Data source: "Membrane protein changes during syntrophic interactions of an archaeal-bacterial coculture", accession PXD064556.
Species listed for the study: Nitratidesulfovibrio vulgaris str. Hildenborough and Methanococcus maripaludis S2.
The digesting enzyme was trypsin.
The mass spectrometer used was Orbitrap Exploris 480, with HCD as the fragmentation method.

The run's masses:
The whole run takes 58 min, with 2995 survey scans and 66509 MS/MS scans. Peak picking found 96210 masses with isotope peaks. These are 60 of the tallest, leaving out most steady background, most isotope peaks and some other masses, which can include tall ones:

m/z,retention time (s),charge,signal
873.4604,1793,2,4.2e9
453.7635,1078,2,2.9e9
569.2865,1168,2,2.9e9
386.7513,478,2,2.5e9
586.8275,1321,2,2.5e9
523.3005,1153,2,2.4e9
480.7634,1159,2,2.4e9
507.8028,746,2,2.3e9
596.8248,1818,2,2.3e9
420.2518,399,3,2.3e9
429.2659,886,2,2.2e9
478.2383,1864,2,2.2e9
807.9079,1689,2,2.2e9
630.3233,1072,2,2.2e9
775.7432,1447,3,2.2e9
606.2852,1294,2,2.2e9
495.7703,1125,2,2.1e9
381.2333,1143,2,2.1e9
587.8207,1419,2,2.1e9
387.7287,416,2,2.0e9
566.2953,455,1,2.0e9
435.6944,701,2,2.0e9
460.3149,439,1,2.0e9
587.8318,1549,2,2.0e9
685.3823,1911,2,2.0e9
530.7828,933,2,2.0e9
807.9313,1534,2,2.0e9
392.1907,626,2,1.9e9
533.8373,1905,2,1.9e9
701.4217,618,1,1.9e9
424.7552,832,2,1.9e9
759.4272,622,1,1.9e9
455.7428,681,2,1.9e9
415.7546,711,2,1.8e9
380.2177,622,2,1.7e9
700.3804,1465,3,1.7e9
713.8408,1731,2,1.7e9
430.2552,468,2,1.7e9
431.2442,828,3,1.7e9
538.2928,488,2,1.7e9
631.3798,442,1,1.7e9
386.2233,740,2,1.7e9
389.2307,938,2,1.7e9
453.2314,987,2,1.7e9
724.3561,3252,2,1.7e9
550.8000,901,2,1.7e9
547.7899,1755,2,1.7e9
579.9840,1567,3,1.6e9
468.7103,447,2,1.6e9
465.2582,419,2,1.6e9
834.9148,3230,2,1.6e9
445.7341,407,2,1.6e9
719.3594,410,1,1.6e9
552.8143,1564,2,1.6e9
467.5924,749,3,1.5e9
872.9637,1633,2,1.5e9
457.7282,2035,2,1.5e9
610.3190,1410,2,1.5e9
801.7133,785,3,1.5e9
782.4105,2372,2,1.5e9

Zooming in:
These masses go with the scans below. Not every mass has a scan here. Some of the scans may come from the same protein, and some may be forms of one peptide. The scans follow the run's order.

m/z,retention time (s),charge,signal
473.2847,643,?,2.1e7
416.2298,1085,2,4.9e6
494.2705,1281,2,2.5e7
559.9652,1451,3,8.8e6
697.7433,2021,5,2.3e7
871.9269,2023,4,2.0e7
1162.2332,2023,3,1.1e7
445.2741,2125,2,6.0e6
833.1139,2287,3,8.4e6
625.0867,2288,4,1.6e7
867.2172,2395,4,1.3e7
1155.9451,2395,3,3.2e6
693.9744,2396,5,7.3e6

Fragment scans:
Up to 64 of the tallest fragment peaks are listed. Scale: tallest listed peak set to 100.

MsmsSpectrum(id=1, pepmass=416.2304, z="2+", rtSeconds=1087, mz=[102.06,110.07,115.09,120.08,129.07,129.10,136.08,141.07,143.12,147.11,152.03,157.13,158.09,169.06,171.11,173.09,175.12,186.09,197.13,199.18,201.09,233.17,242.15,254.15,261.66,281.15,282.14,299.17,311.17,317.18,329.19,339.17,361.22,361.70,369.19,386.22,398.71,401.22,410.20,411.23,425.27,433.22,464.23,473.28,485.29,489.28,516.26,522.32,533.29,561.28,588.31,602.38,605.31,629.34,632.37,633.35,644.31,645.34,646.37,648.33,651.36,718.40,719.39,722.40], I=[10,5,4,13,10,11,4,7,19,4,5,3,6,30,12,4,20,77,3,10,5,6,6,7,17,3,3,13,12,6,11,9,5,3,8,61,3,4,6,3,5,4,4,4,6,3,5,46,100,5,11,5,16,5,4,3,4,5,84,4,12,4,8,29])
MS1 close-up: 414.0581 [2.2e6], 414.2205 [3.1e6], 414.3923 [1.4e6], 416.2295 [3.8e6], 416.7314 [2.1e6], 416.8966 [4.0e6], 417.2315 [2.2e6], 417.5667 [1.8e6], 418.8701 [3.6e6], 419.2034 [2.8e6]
Rank 1: GQLFGPGR
Confidence in the match: 99%
Lower-ranked matches: none
Source protein: Formate dehydrogenase, alpha subunit, selenocysteine-containing (fdnG-2, Q728X0, Nitratidesulfovibrio vulgaris)
Labelled peaks: 175.12 y1+; 329.19 y3+; 386.22 y4+; 533.29 y5+; 646.37 y6+; 186.09 b2+; 299.17 b3+; 369.19 y4-NH3+; 516.26 y5-NH3+; 629.34 y6-NH3+; 169.06 b2-NH3+; 282.14 b3-NH3+; 158.09 a2+; 242.15 internal QL; 120.08 imm F
Probable co-eluting peptide: EGGLAVAEPLHR, 3+, precursor 416.90. Ions: 425.27 y3+; 522.32 y4+; 651.36 y5+; 722.40 y6+

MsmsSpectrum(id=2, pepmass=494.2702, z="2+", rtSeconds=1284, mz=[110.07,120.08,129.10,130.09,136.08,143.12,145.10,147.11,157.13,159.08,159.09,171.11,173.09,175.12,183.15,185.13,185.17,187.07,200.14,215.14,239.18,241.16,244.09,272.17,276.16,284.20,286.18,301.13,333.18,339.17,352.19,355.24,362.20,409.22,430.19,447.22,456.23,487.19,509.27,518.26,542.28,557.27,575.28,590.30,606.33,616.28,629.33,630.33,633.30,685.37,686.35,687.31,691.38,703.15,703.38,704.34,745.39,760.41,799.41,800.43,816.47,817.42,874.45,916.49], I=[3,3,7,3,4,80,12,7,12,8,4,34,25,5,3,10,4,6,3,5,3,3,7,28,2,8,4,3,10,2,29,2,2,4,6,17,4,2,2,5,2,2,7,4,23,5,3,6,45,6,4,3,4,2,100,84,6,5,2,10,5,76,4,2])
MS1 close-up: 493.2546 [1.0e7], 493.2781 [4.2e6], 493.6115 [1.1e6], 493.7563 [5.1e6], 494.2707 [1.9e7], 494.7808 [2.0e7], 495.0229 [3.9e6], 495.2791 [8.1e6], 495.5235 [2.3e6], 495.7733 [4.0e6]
Rank 1: AVIAWNGEK
Confidence in the match: 99%
Lower-ranked matches: none
Source protein: Formate dehydrogenase, alpha subunit, selenocysteine-containing (fdnG-2, Q728X0, Nitratidesulfovibrio vulgaris)
Labelled peaks: 147.11 y1+; 276.16 y2+; 333.18 y3+; 447.22 y4+; 633.30 y5+; 704.34 y6+; 817.42 y7+; 409.22 y7++; 916.49 y8+; 171.11 b2+; 284.20 b3+; 129.10 y1-H2O+; 130.09 y1-NH3+; 430.19 y4-NH3+; 616.28 y5-NH3+; 687.31 y6-NH3+; 799.41 y7-H2O+; 143.12 a2+; 157.13 internal IA-CO; 159.08 internal GE-CO; 185.13 internal IA; 187.07 internal GE; 301.13 internal WN; 159.09 imm W
Probable co-eluting peptide: TAIPPFNTK, 2+, precursor 494.78. Ions: 173.09 b2+; 286.18 b3+; 362.20 y3+; 509.27 y4+; 606.33 y5+; 703.38 y6+

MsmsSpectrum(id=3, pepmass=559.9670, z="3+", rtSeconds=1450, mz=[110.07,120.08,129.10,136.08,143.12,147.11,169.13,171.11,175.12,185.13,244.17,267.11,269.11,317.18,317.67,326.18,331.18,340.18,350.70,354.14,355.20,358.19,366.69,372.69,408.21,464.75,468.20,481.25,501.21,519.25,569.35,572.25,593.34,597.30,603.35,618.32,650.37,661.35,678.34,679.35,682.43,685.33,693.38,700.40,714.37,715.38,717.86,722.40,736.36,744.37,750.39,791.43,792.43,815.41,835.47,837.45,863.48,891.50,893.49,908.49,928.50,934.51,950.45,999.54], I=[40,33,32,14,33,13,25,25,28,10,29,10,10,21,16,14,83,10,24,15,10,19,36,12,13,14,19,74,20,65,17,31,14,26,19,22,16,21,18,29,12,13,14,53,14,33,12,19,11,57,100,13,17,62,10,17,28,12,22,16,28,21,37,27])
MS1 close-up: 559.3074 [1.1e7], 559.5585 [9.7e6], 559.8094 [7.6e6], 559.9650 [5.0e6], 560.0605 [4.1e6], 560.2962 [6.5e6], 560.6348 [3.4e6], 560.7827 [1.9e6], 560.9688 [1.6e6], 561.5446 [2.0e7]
Rank 1: [-17.0265]-QRVNPTALAFSHEPK
Confidence in the match: 99%
Lower-ranked matches: none
Source protein: Formate dehydrogenase, alpha subunit, selenocysteine-containing (fdnG-2, Q728X0, Nitratidesulfovibrio vulgaris)
Labelled peaks: 147.11 y1+; 244.17 y2+; 597.30 y5+; 744.37 y6+; 372.69 y6++; 815.41 y7+; 408.21 y7++; 928.50 y8+; 464.75 y8++; 999.54 y9+; 481.25 b4+; 679.35 b6+; 340.18 b6++; 750.39 b7+; 863.48 b8+; 934.51 b9+; 717.86 b13++; 129.10 y1-H2O+; 355.20 y3-H2O+; 661.35 b6-H2O+; 331.18 b6-H2O++; 366.69 b7-H2O++; 722.40 a7+; 185.13 internal AL; 267.11 internal HE; 354.14 internal SHE; 501.21 internal FSHE; 110.07 imm H; 120.08 imm F
Probable co-eluting peptide: HMQAPLIVVDKSTVPVGTADR, 4+, precursor 559.31. Ions: 175.12 y1+; 269.11 b2+; 468.20 b4+; 519.25 y5+; 618.32 y6+; 678.34 b6+; 715.38 y7+; 791.43 b7+

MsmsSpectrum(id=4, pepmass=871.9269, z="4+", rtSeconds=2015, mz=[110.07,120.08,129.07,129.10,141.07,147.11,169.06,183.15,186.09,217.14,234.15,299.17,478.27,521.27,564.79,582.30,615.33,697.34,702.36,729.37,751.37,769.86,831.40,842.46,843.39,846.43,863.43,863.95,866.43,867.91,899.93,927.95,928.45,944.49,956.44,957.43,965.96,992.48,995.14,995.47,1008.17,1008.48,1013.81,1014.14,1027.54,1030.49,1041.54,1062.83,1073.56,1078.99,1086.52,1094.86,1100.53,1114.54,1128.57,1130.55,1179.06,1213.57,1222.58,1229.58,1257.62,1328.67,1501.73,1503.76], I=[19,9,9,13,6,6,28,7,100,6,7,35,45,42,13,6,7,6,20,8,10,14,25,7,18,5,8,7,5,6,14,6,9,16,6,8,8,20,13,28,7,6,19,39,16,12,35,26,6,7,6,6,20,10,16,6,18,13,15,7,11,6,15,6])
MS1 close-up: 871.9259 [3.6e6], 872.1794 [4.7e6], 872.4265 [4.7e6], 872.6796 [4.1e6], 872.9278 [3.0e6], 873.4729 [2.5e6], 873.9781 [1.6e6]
Rank 1: GQLFGPGRVDGPFPEHYEPFESPLESHPFSK
Confidence in the match: 99%
Lower-ranked matches: none
Source protein: Formate dehydrogenase, alpha subunit, selenocysteine-containing (fdnG-2, Q728X0, Nitratidesulfovibrio vulgaris)
Labelled peaks: 147.11 y1+; 234.15 y2+; 478.27 y4+; 615.33 y5+; 702.36 y6+; 831.40 y7+; 944.49 y8+; 1041.54 y9+; 521.27 y9++; 1128.57 y10+; 564.79 y10++; 1257.62 y11+; 1501.73 y13+; 751.37 y13++; 965.96 y16++; 1229.58 y21++; 1013.81 y27+++; 1062.83 y28+++; 1100.53 y29+++; 186.09 b2+; 299.17 b3+; 1027.54 b10+; 1328.67 b13+; 846.43 b16++; 927.95 b17++; 992.48 b18++; 1114.54 b20++; 1179.06 b21++; 1222.58 b22++; 928.45 b25+++; 129.10 y1-H2O+; 169.06 b2-NH3+; 1213.57 b22-H2O++; 582.30 internal PGRVDG; 110.07 imm H; 120.08 imm F; 1014.14 y27+++ iso1

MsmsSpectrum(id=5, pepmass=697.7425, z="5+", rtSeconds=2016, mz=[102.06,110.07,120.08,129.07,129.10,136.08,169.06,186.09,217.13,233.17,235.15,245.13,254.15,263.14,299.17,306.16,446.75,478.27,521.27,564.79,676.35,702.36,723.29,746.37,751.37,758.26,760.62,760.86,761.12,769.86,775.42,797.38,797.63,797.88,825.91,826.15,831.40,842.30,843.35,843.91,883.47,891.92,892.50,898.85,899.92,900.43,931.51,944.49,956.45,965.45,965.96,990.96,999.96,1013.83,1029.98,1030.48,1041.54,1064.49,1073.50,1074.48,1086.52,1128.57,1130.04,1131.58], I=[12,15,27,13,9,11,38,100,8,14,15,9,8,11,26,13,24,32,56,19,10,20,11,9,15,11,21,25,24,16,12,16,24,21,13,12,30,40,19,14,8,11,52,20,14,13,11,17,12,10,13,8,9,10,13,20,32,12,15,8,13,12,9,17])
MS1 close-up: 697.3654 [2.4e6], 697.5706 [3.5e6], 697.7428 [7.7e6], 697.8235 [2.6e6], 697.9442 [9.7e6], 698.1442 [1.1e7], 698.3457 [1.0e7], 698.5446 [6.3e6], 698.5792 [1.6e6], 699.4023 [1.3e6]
The same neutral mass as scan 4, in a different charge state and at about the same time. Shared peaks include that scan's y7+, y8+, y9+, y9++, y10+, y10++, y13++ and y16++.
Rank 1: GQLFGPGRVDGPFPEHYEPFESPLESHPFSK
Confidence in the match: 90%
Lower-ranked matches: none
Source protein: Formate dehydrogenase, alpha subunit, selenocysteine-containing (fdnG-2, Q728X0, Nitratidesulfovibrio vulgaris)
Labelled peaks: 478.27 y4+; 702.36 y6+; 831.40 y7+; 944.49 y8+; 1041.54 y9+; 521.27 y9++; 1128.57 y10+; 564.79 y10++; 751.37 y13++; 965.96 y16++; 1030.48 y17++; 186.09 b2+; 299.17 b3+; 129.10 y1-H2O+; 169.06 b2-NH3+; 217.13 internal PF-CO; 245.13 internal PF; 102.06 imm E; 110.07 imm H; 120.08 imm F; 136.08 imm Y
Probable co-eluting peptide: YVAEGVVEGMLAR, 2+, precursor 697.36. Ions: 263.14 b2+; 676.35 y6+; 775.42 y7+; 931.51 y9+; 1131.58 y11+

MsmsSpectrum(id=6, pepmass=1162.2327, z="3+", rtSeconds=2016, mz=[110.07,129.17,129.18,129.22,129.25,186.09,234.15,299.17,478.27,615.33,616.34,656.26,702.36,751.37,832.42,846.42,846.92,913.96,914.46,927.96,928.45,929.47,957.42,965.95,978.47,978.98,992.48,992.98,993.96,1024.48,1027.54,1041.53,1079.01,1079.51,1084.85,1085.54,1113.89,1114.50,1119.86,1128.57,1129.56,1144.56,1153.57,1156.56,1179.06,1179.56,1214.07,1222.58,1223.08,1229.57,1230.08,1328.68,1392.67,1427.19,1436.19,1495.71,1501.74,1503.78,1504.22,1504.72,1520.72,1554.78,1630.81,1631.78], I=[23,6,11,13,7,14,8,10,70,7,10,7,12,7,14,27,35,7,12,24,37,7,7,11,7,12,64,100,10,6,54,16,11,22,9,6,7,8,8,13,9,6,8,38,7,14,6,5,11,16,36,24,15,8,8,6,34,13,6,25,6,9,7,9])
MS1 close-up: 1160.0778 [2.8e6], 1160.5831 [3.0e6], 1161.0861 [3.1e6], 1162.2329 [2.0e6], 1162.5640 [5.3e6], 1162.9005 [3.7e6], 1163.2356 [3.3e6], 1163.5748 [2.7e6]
Same neutral mass as scan 5, in a different charge state and at about the same time. Recurring here: that scan's b2+, b3+, y4+, y6+, y9+, y10+, y13++ and y16++.
Rank 1: GQLFGPGRVDGPFPEHYEPFESPLESHPFSK
Confidence in the match: 90%
Lower-ranked matches: none
Source protein: Formate dehydrogenase, alpha subunit, selenocysteine-containing (fdnG-2, Q728X0, Nitratidesulfovibrio vulgaris)
Labelled peaks: 234.15 y2+; 478.27 y4+; 615.33 y5+; 702.36 y6+; 1041.53 y9+; 1128.57 y10+; 1501.74 y13+; 751.37 y13++; 965.95 y16++; 1079.01 y18++; 1229.57 y21++; 186.09 b2+; 299.17 b3+; 1027.54 b10+; 1328.68 b13+; 1554.78 b15+; 846.42 b16++; 927.96 b17++; 992.48 b18++; 1179.06 b21++; 1222.58 b22++; 1504.22 b27++; 1214.07 b22-NH3++; 1495.71 b27-NH3++; 1156.56 precursor-NH3+++; 110.07 imm H; 846.92 b16++ iso1; 928.45 b17++ iso1; 992.98 b18++ iso1; 1079.51 y18++ iso1; 1179.56 b21++ iso1; 1223.08 b22++ iso1

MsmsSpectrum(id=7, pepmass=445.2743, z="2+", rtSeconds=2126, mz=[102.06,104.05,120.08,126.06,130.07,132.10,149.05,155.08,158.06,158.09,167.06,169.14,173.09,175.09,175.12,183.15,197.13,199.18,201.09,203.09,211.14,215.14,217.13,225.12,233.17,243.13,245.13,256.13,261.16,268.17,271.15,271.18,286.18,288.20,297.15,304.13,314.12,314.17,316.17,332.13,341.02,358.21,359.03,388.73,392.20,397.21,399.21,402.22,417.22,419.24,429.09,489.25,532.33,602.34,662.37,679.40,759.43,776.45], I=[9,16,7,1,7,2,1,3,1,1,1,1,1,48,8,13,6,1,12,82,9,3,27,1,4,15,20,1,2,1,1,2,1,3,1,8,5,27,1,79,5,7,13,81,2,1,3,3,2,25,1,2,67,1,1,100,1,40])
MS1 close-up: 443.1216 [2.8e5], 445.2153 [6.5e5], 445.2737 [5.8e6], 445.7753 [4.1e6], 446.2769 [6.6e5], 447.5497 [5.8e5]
Rank 1: LPFIMIR
Confidence in the match: 99%
Lower-ranked matches: none
Source protein: Formate dehydrogenase, alpha subunit, selenocysteine-containing (fdnG-2, Q728X0, Nitratidesulfovibrio vulgaris)
Labelled peaks: 175.12 y1+; 288.20 y2+; 419.24 y3+; 532.33 y4+; 679.40 y5+; 776.45 y6+; 388.73 y6++; 211.14 b2+; 358.21 b3+; 602.34 b5+; 158.09 y1-NH3+; 271.18 y2-NH3+; 402.22 y3-NH3+; 662.37 y5-NH3+; 759.43 y6-NH3+; 183.15 a2+; 217.13 internal PF-CO; 233.17 internal FI-CO; 245.13 internal PF; 261.16 internal FI; 392.20 internal FIM; 489.25 internal PFIM; 104.05 imm M; 120.08 imm F

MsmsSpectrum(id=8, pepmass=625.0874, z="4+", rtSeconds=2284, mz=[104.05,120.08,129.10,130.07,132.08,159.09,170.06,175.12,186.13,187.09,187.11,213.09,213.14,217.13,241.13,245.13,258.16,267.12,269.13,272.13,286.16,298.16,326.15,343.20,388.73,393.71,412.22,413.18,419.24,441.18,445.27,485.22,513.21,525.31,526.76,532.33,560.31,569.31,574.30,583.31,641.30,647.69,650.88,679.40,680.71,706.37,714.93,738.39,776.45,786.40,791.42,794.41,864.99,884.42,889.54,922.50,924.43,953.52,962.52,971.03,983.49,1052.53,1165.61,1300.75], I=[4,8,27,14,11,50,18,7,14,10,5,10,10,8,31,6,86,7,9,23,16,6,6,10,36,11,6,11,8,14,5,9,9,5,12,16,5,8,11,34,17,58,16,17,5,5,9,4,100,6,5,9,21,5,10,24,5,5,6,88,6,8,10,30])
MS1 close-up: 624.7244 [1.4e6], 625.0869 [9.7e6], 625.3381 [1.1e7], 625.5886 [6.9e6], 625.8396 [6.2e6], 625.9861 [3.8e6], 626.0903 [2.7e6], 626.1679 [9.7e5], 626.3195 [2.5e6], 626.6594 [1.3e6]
Relative to scan 7, the neutral mass is about 1607.79 Da heavier. The peaks in common include that scan's y1+, y3+, y4+, y5+, y6+ and y6++.
Rank 1: WVGDVPDGGWKPGEKLPFIMIR
Confidence in the match: 99%
Lower-ranked matches: none
Source protein: Formate dehydrogenase, alpha subunit, selenocysteine-containing (fdnG-2, Q728X0, Nitratidesulfovibrio vulgaris)
Labelled peaks: 175.12 y1+; 419.24 y3+; 532.33 y4+; 679.40 y5+; 776.45 y6+; 388.73 y6++; 889.54 y7+; 445.27 y7++; 1300.75 y11+; 650.88 y11++; 714.93 y12++; 864.99 y15++; 922.50 y16++; 971.03 y17++; 647.69 y17+++; 680.71 y18+++; 286.16 b2+; 962.52 y17-NH3++; 258.16 a2+; 213.09 internal PD; 217.13 internal PF-CO; 245.13 internal PF; 272.13 internal VGD; 412.22 internal KPGE; 513.21 internal PDGGW; 641.30 internal PDGGWK; 104.05 imm M; 120.08 imm F; 159.09 imm W

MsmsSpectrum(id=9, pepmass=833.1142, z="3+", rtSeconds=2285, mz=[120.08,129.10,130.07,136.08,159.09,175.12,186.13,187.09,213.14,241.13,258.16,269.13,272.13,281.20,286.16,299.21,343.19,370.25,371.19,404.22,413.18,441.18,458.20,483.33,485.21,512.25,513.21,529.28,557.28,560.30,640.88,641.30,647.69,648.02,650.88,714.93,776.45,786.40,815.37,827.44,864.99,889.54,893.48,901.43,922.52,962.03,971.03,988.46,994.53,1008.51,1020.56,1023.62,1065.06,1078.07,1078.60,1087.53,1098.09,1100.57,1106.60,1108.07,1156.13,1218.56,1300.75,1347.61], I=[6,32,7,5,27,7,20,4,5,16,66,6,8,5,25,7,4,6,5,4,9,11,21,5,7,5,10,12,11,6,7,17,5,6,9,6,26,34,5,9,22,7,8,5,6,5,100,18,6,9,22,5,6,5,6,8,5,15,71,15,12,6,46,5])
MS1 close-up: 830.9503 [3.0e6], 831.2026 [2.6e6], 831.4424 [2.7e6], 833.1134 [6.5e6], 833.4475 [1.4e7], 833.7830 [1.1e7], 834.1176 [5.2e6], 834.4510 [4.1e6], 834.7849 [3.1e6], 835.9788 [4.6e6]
Same neutral mass as scan 8, in a different charge state and at about the same time. The peaks in common include that scan's y1+, y6+, y7+, y11+, y11++, y12++, y15++ and y17++.
Rank 1: WVGDVPDGGWKPGEKLPFIMIR
Confidence in the match: 99%
Lower-ranked matches: none
Source protein: Formate dehydrogenase, alpha subunit, selenocysteine-containing (fdnG-2, Q728X0, Nitratidesulfovibrio vulgaris)
Labelled peaks: 175.12 y1+; 776.45 y6+; 889.54 y7+; 1300.75 y11+; 650.88 y11++; 714.93 y12++; 864.99 y15++; 971.03 y17++; 1020.56 y18++; 1078.07 y19++; 1106.60 y20++; 1156.13 y21++; 286.16 b2+; 458.20 b4+; 557.28 b5+; 962.03 y17-H2O++; 258.16 a2+; 529.28 a5+; 827.44 precursor-NH3+++; 272.13 internal VGD; 120.08 imm F; 159.09 imm W

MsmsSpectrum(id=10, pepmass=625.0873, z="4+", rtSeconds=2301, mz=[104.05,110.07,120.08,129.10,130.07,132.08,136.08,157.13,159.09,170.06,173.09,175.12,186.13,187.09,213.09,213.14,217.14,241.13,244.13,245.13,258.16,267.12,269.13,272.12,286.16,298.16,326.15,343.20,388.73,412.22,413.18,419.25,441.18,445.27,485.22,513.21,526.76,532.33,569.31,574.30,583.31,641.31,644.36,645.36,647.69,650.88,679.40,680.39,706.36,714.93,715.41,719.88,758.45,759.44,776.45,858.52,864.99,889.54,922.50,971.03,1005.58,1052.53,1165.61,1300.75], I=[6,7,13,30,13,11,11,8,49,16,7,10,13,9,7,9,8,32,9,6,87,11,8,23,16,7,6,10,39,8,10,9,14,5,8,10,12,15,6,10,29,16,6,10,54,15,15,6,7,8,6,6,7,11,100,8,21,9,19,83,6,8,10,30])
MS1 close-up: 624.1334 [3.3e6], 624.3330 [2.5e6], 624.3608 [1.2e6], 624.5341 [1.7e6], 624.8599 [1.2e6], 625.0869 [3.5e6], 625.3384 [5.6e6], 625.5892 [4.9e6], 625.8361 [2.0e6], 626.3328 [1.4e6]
The same precursor as scan 8 and at about the same time. Recurring here: that scan's y7+, y11+, y11++, y12++, y15++, y16++, y17++ and y17+++.
Rank 1: WVGDVPDGGWKPGEKLPFIMIR
Confidence in the match: 99%
Lower-ranked matches: none
Source protein: Formate dehydrogenase, alpha subunit, selenocysteine-containing (fdnG-2, Q728X0, Nitratidesulfovibrio vulgaris)
Labelled peaks: 175.12 y1+; 419.25 y3+; 532.33 y4+; 679.40 y5+; 776.45 y6+; 388.73 y6++; 889.54 y7+; 1300.75 y11+; 650.88 y11++; 714.93 y12++; 864.99 y15++; 922.50 y16++; 971.03 y17++; 647.69 y17+++; 286.16 b2+; 258.16 a2+; 213.09 internal PD; 217.14 internal PF-CO; 245.13 internal PF; 272.12 internal VGD; 412.22 internal KPGE; 513.21 internal PDGGW; 641.31 internal PDGGWK; 104.05 imm M; 120.08 imm F; 159.09 imm W

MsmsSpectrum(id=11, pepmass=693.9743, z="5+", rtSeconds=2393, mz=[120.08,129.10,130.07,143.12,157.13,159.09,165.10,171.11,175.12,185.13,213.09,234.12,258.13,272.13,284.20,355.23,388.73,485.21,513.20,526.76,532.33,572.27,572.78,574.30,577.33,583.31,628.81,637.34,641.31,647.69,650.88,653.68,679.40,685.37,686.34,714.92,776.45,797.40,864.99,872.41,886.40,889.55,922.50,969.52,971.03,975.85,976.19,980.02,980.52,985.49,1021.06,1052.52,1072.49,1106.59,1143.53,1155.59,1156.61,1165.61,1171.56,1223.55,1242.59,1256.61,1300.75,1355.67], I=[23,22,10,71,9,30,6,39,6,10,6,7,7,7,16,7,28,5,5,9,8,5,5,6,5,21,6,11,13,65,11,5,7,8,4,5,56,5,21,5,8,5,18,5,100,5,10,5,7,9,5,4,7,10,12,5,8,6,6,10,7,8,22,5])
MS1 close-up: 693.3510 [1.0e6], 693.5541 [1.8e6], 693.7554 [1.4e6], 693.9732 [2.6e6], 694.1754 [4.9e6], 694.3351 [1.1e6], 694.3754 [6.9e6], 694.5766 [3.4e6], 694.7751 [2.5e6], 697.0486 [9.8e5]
Compared with scan 9, the neutral mass is about 968.51 Da heavier. The peaks in common include that scan's y1+, y6+, y11+, y11++, y12++, y15++, y17++ and y20++.
Rank 1: AVIAWNGEKWVGDVPDGGWKPGEKLPFIMIR
Confidence in the match: 99%
Lower-ranked matches: none
Source protein: Formate dehydrogenase, alpha subunit, selenocysteine-containing (fdnG-2, Q728X0, Nitratidesulfovibrio vulgaris)
Labelled peaks: 175.12 y1+; 532.33 y4+; 679.40 y5+; 776.45 y6+; 388.73 y6++; 1300.75 y11+; 650.88 y11++; 714.92 y12++; 864.99 y15++; 922.50 y16++; 971.03 y17++; 647.69 y17+++; 1106.59 y20++; 975.85 y26+++; 637.34 y28^5; 171.11 b2+; 284.20 b3+; 355.23 b4+; 969.52 b9+; 143.12 a2+; 157.13 internal IA-CO; 185.13 internal IA; 213.09 internal PD; 258.13 internal AW; 272.13 internal VGD; 641.31 internal PDGGWK; 120.08 imm F; 159.09 imm W; 976.19 y26+++ iso1

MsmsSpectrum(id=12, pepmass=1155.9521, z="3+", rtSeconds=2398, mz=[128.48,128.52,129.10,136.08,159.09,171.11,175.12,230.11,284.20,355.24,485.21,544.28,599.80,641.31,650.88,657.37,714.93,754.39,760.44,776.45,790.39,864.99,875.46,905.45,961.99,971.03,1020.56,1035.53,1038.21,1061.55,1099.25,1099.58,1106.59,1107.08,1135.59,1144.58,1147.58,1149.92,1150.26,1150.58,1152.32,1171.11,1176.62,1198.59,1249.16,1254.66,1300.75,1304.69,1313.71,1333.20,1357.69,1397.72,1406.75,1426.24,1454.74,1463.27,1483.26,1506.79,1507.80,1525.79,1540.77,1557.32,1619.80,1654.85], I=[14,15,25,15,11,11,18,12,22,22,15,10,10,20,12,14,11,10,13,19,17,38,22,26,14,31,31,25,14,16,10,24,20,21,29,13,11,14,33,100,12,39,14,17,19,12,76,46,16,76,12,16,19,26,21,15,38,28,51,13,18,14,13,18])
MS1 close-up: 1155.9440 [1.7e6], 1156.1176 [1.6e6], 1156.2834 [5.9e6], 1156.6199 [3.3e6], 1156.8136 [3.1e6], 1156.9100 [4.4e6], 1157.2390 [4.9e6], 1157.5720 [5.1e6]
Same neutral mass as scan 11, at another charge and at about the same time. The peaks in common include that scan's y1+, y6+, y11+, y11++, y12++, y15++, y17++ and y20++.
Rank 1: AVIAWNGEKWVGDVPDGGWKPGEKLPFIMIR
Confidence in the match: 90%
Lower-ranked matches: none
Source protein: Formate dehydrogenase, alpha subunit, selenocysteine-containing (fdnG-2, Q728X0, Nitratidesulfovibrio vulgaris)
Labelled peaks: 175.12 y1+; 776.45 y6+; 1300.75 y11+; 650.88 y11++; 714.93 y12++; 864.99 y15++; 971.03 y17++; 1020.56 y18++; 1106.59 y20++; 1249.16 y22++; 1463.27 y26++; 1061.55 y28+++; 1099.25 y29+++; 171.11 b2+; 284.20 b3+; 355.24 b4+; 1254.66 b11+; 1525.79 b14+; 1304.69 y23-NH3++; 1397.72 y25-NH3++; 1454.74 y26-NH3++; 754.39 b14-H2O++; 1150.26 precursor-NH3+++; 641.31 internal PDGGWK; 159.09 imm W

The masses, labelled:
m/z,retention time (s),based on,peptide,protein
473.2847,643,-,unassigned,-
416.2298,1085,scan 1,GQLFGPGR,fdnG-2
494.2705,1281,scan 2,AVIAWNGEK,fdnG-2
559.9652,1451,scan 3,[-17.0265]-QRVNPTALAFSHEPK,fdnG-2
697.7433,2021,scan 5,GQLFGPGRVDGPFPEHYEPFESPLESHPFSK,fdnG-2
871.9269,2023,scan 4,GQLFGPGRVDGPFPEHYEPFESPLESHPFSK,fdnG-2
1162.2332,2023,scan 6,GQLFGPGRVDGPFPEHYEPFESPLESHPFSK,fdnG-2
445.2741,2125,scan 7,LPFIMIR,fdnG-2
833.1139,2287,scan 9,WVGDVPDGGWKPGEKLPFIMIR,fdnG-2
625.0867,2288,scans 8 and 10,WVGDVPDGGWKPGEKLPFIMIR,fdnG-2
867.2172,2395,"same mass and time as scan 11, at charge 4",AVIAWNGEKWVGDVPDGGWKPGEKLPFIMIR,fdnG-2
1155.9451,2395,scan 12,AVIAWNGEKWVGDVPDGGWKPGEKLPFIMIR,fdnG-2
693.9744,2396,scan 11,AVIAWNGEKWVGDVPDGGWKPGEKLPFIMIR,fdnG-2

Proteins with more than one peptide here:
- Scans 1, 2, 3, 4, 5, 6, 7, 8, 9, 10, 11 and 12: 7 peptides of Formate dehydrogenase, alpha subunit, selenocysteine-containing (fdnG-2, Q728X0, Nitratidesulfovibrio vulgaris). These scans cover residues 788-818 and 822-867 of its 1003 residues.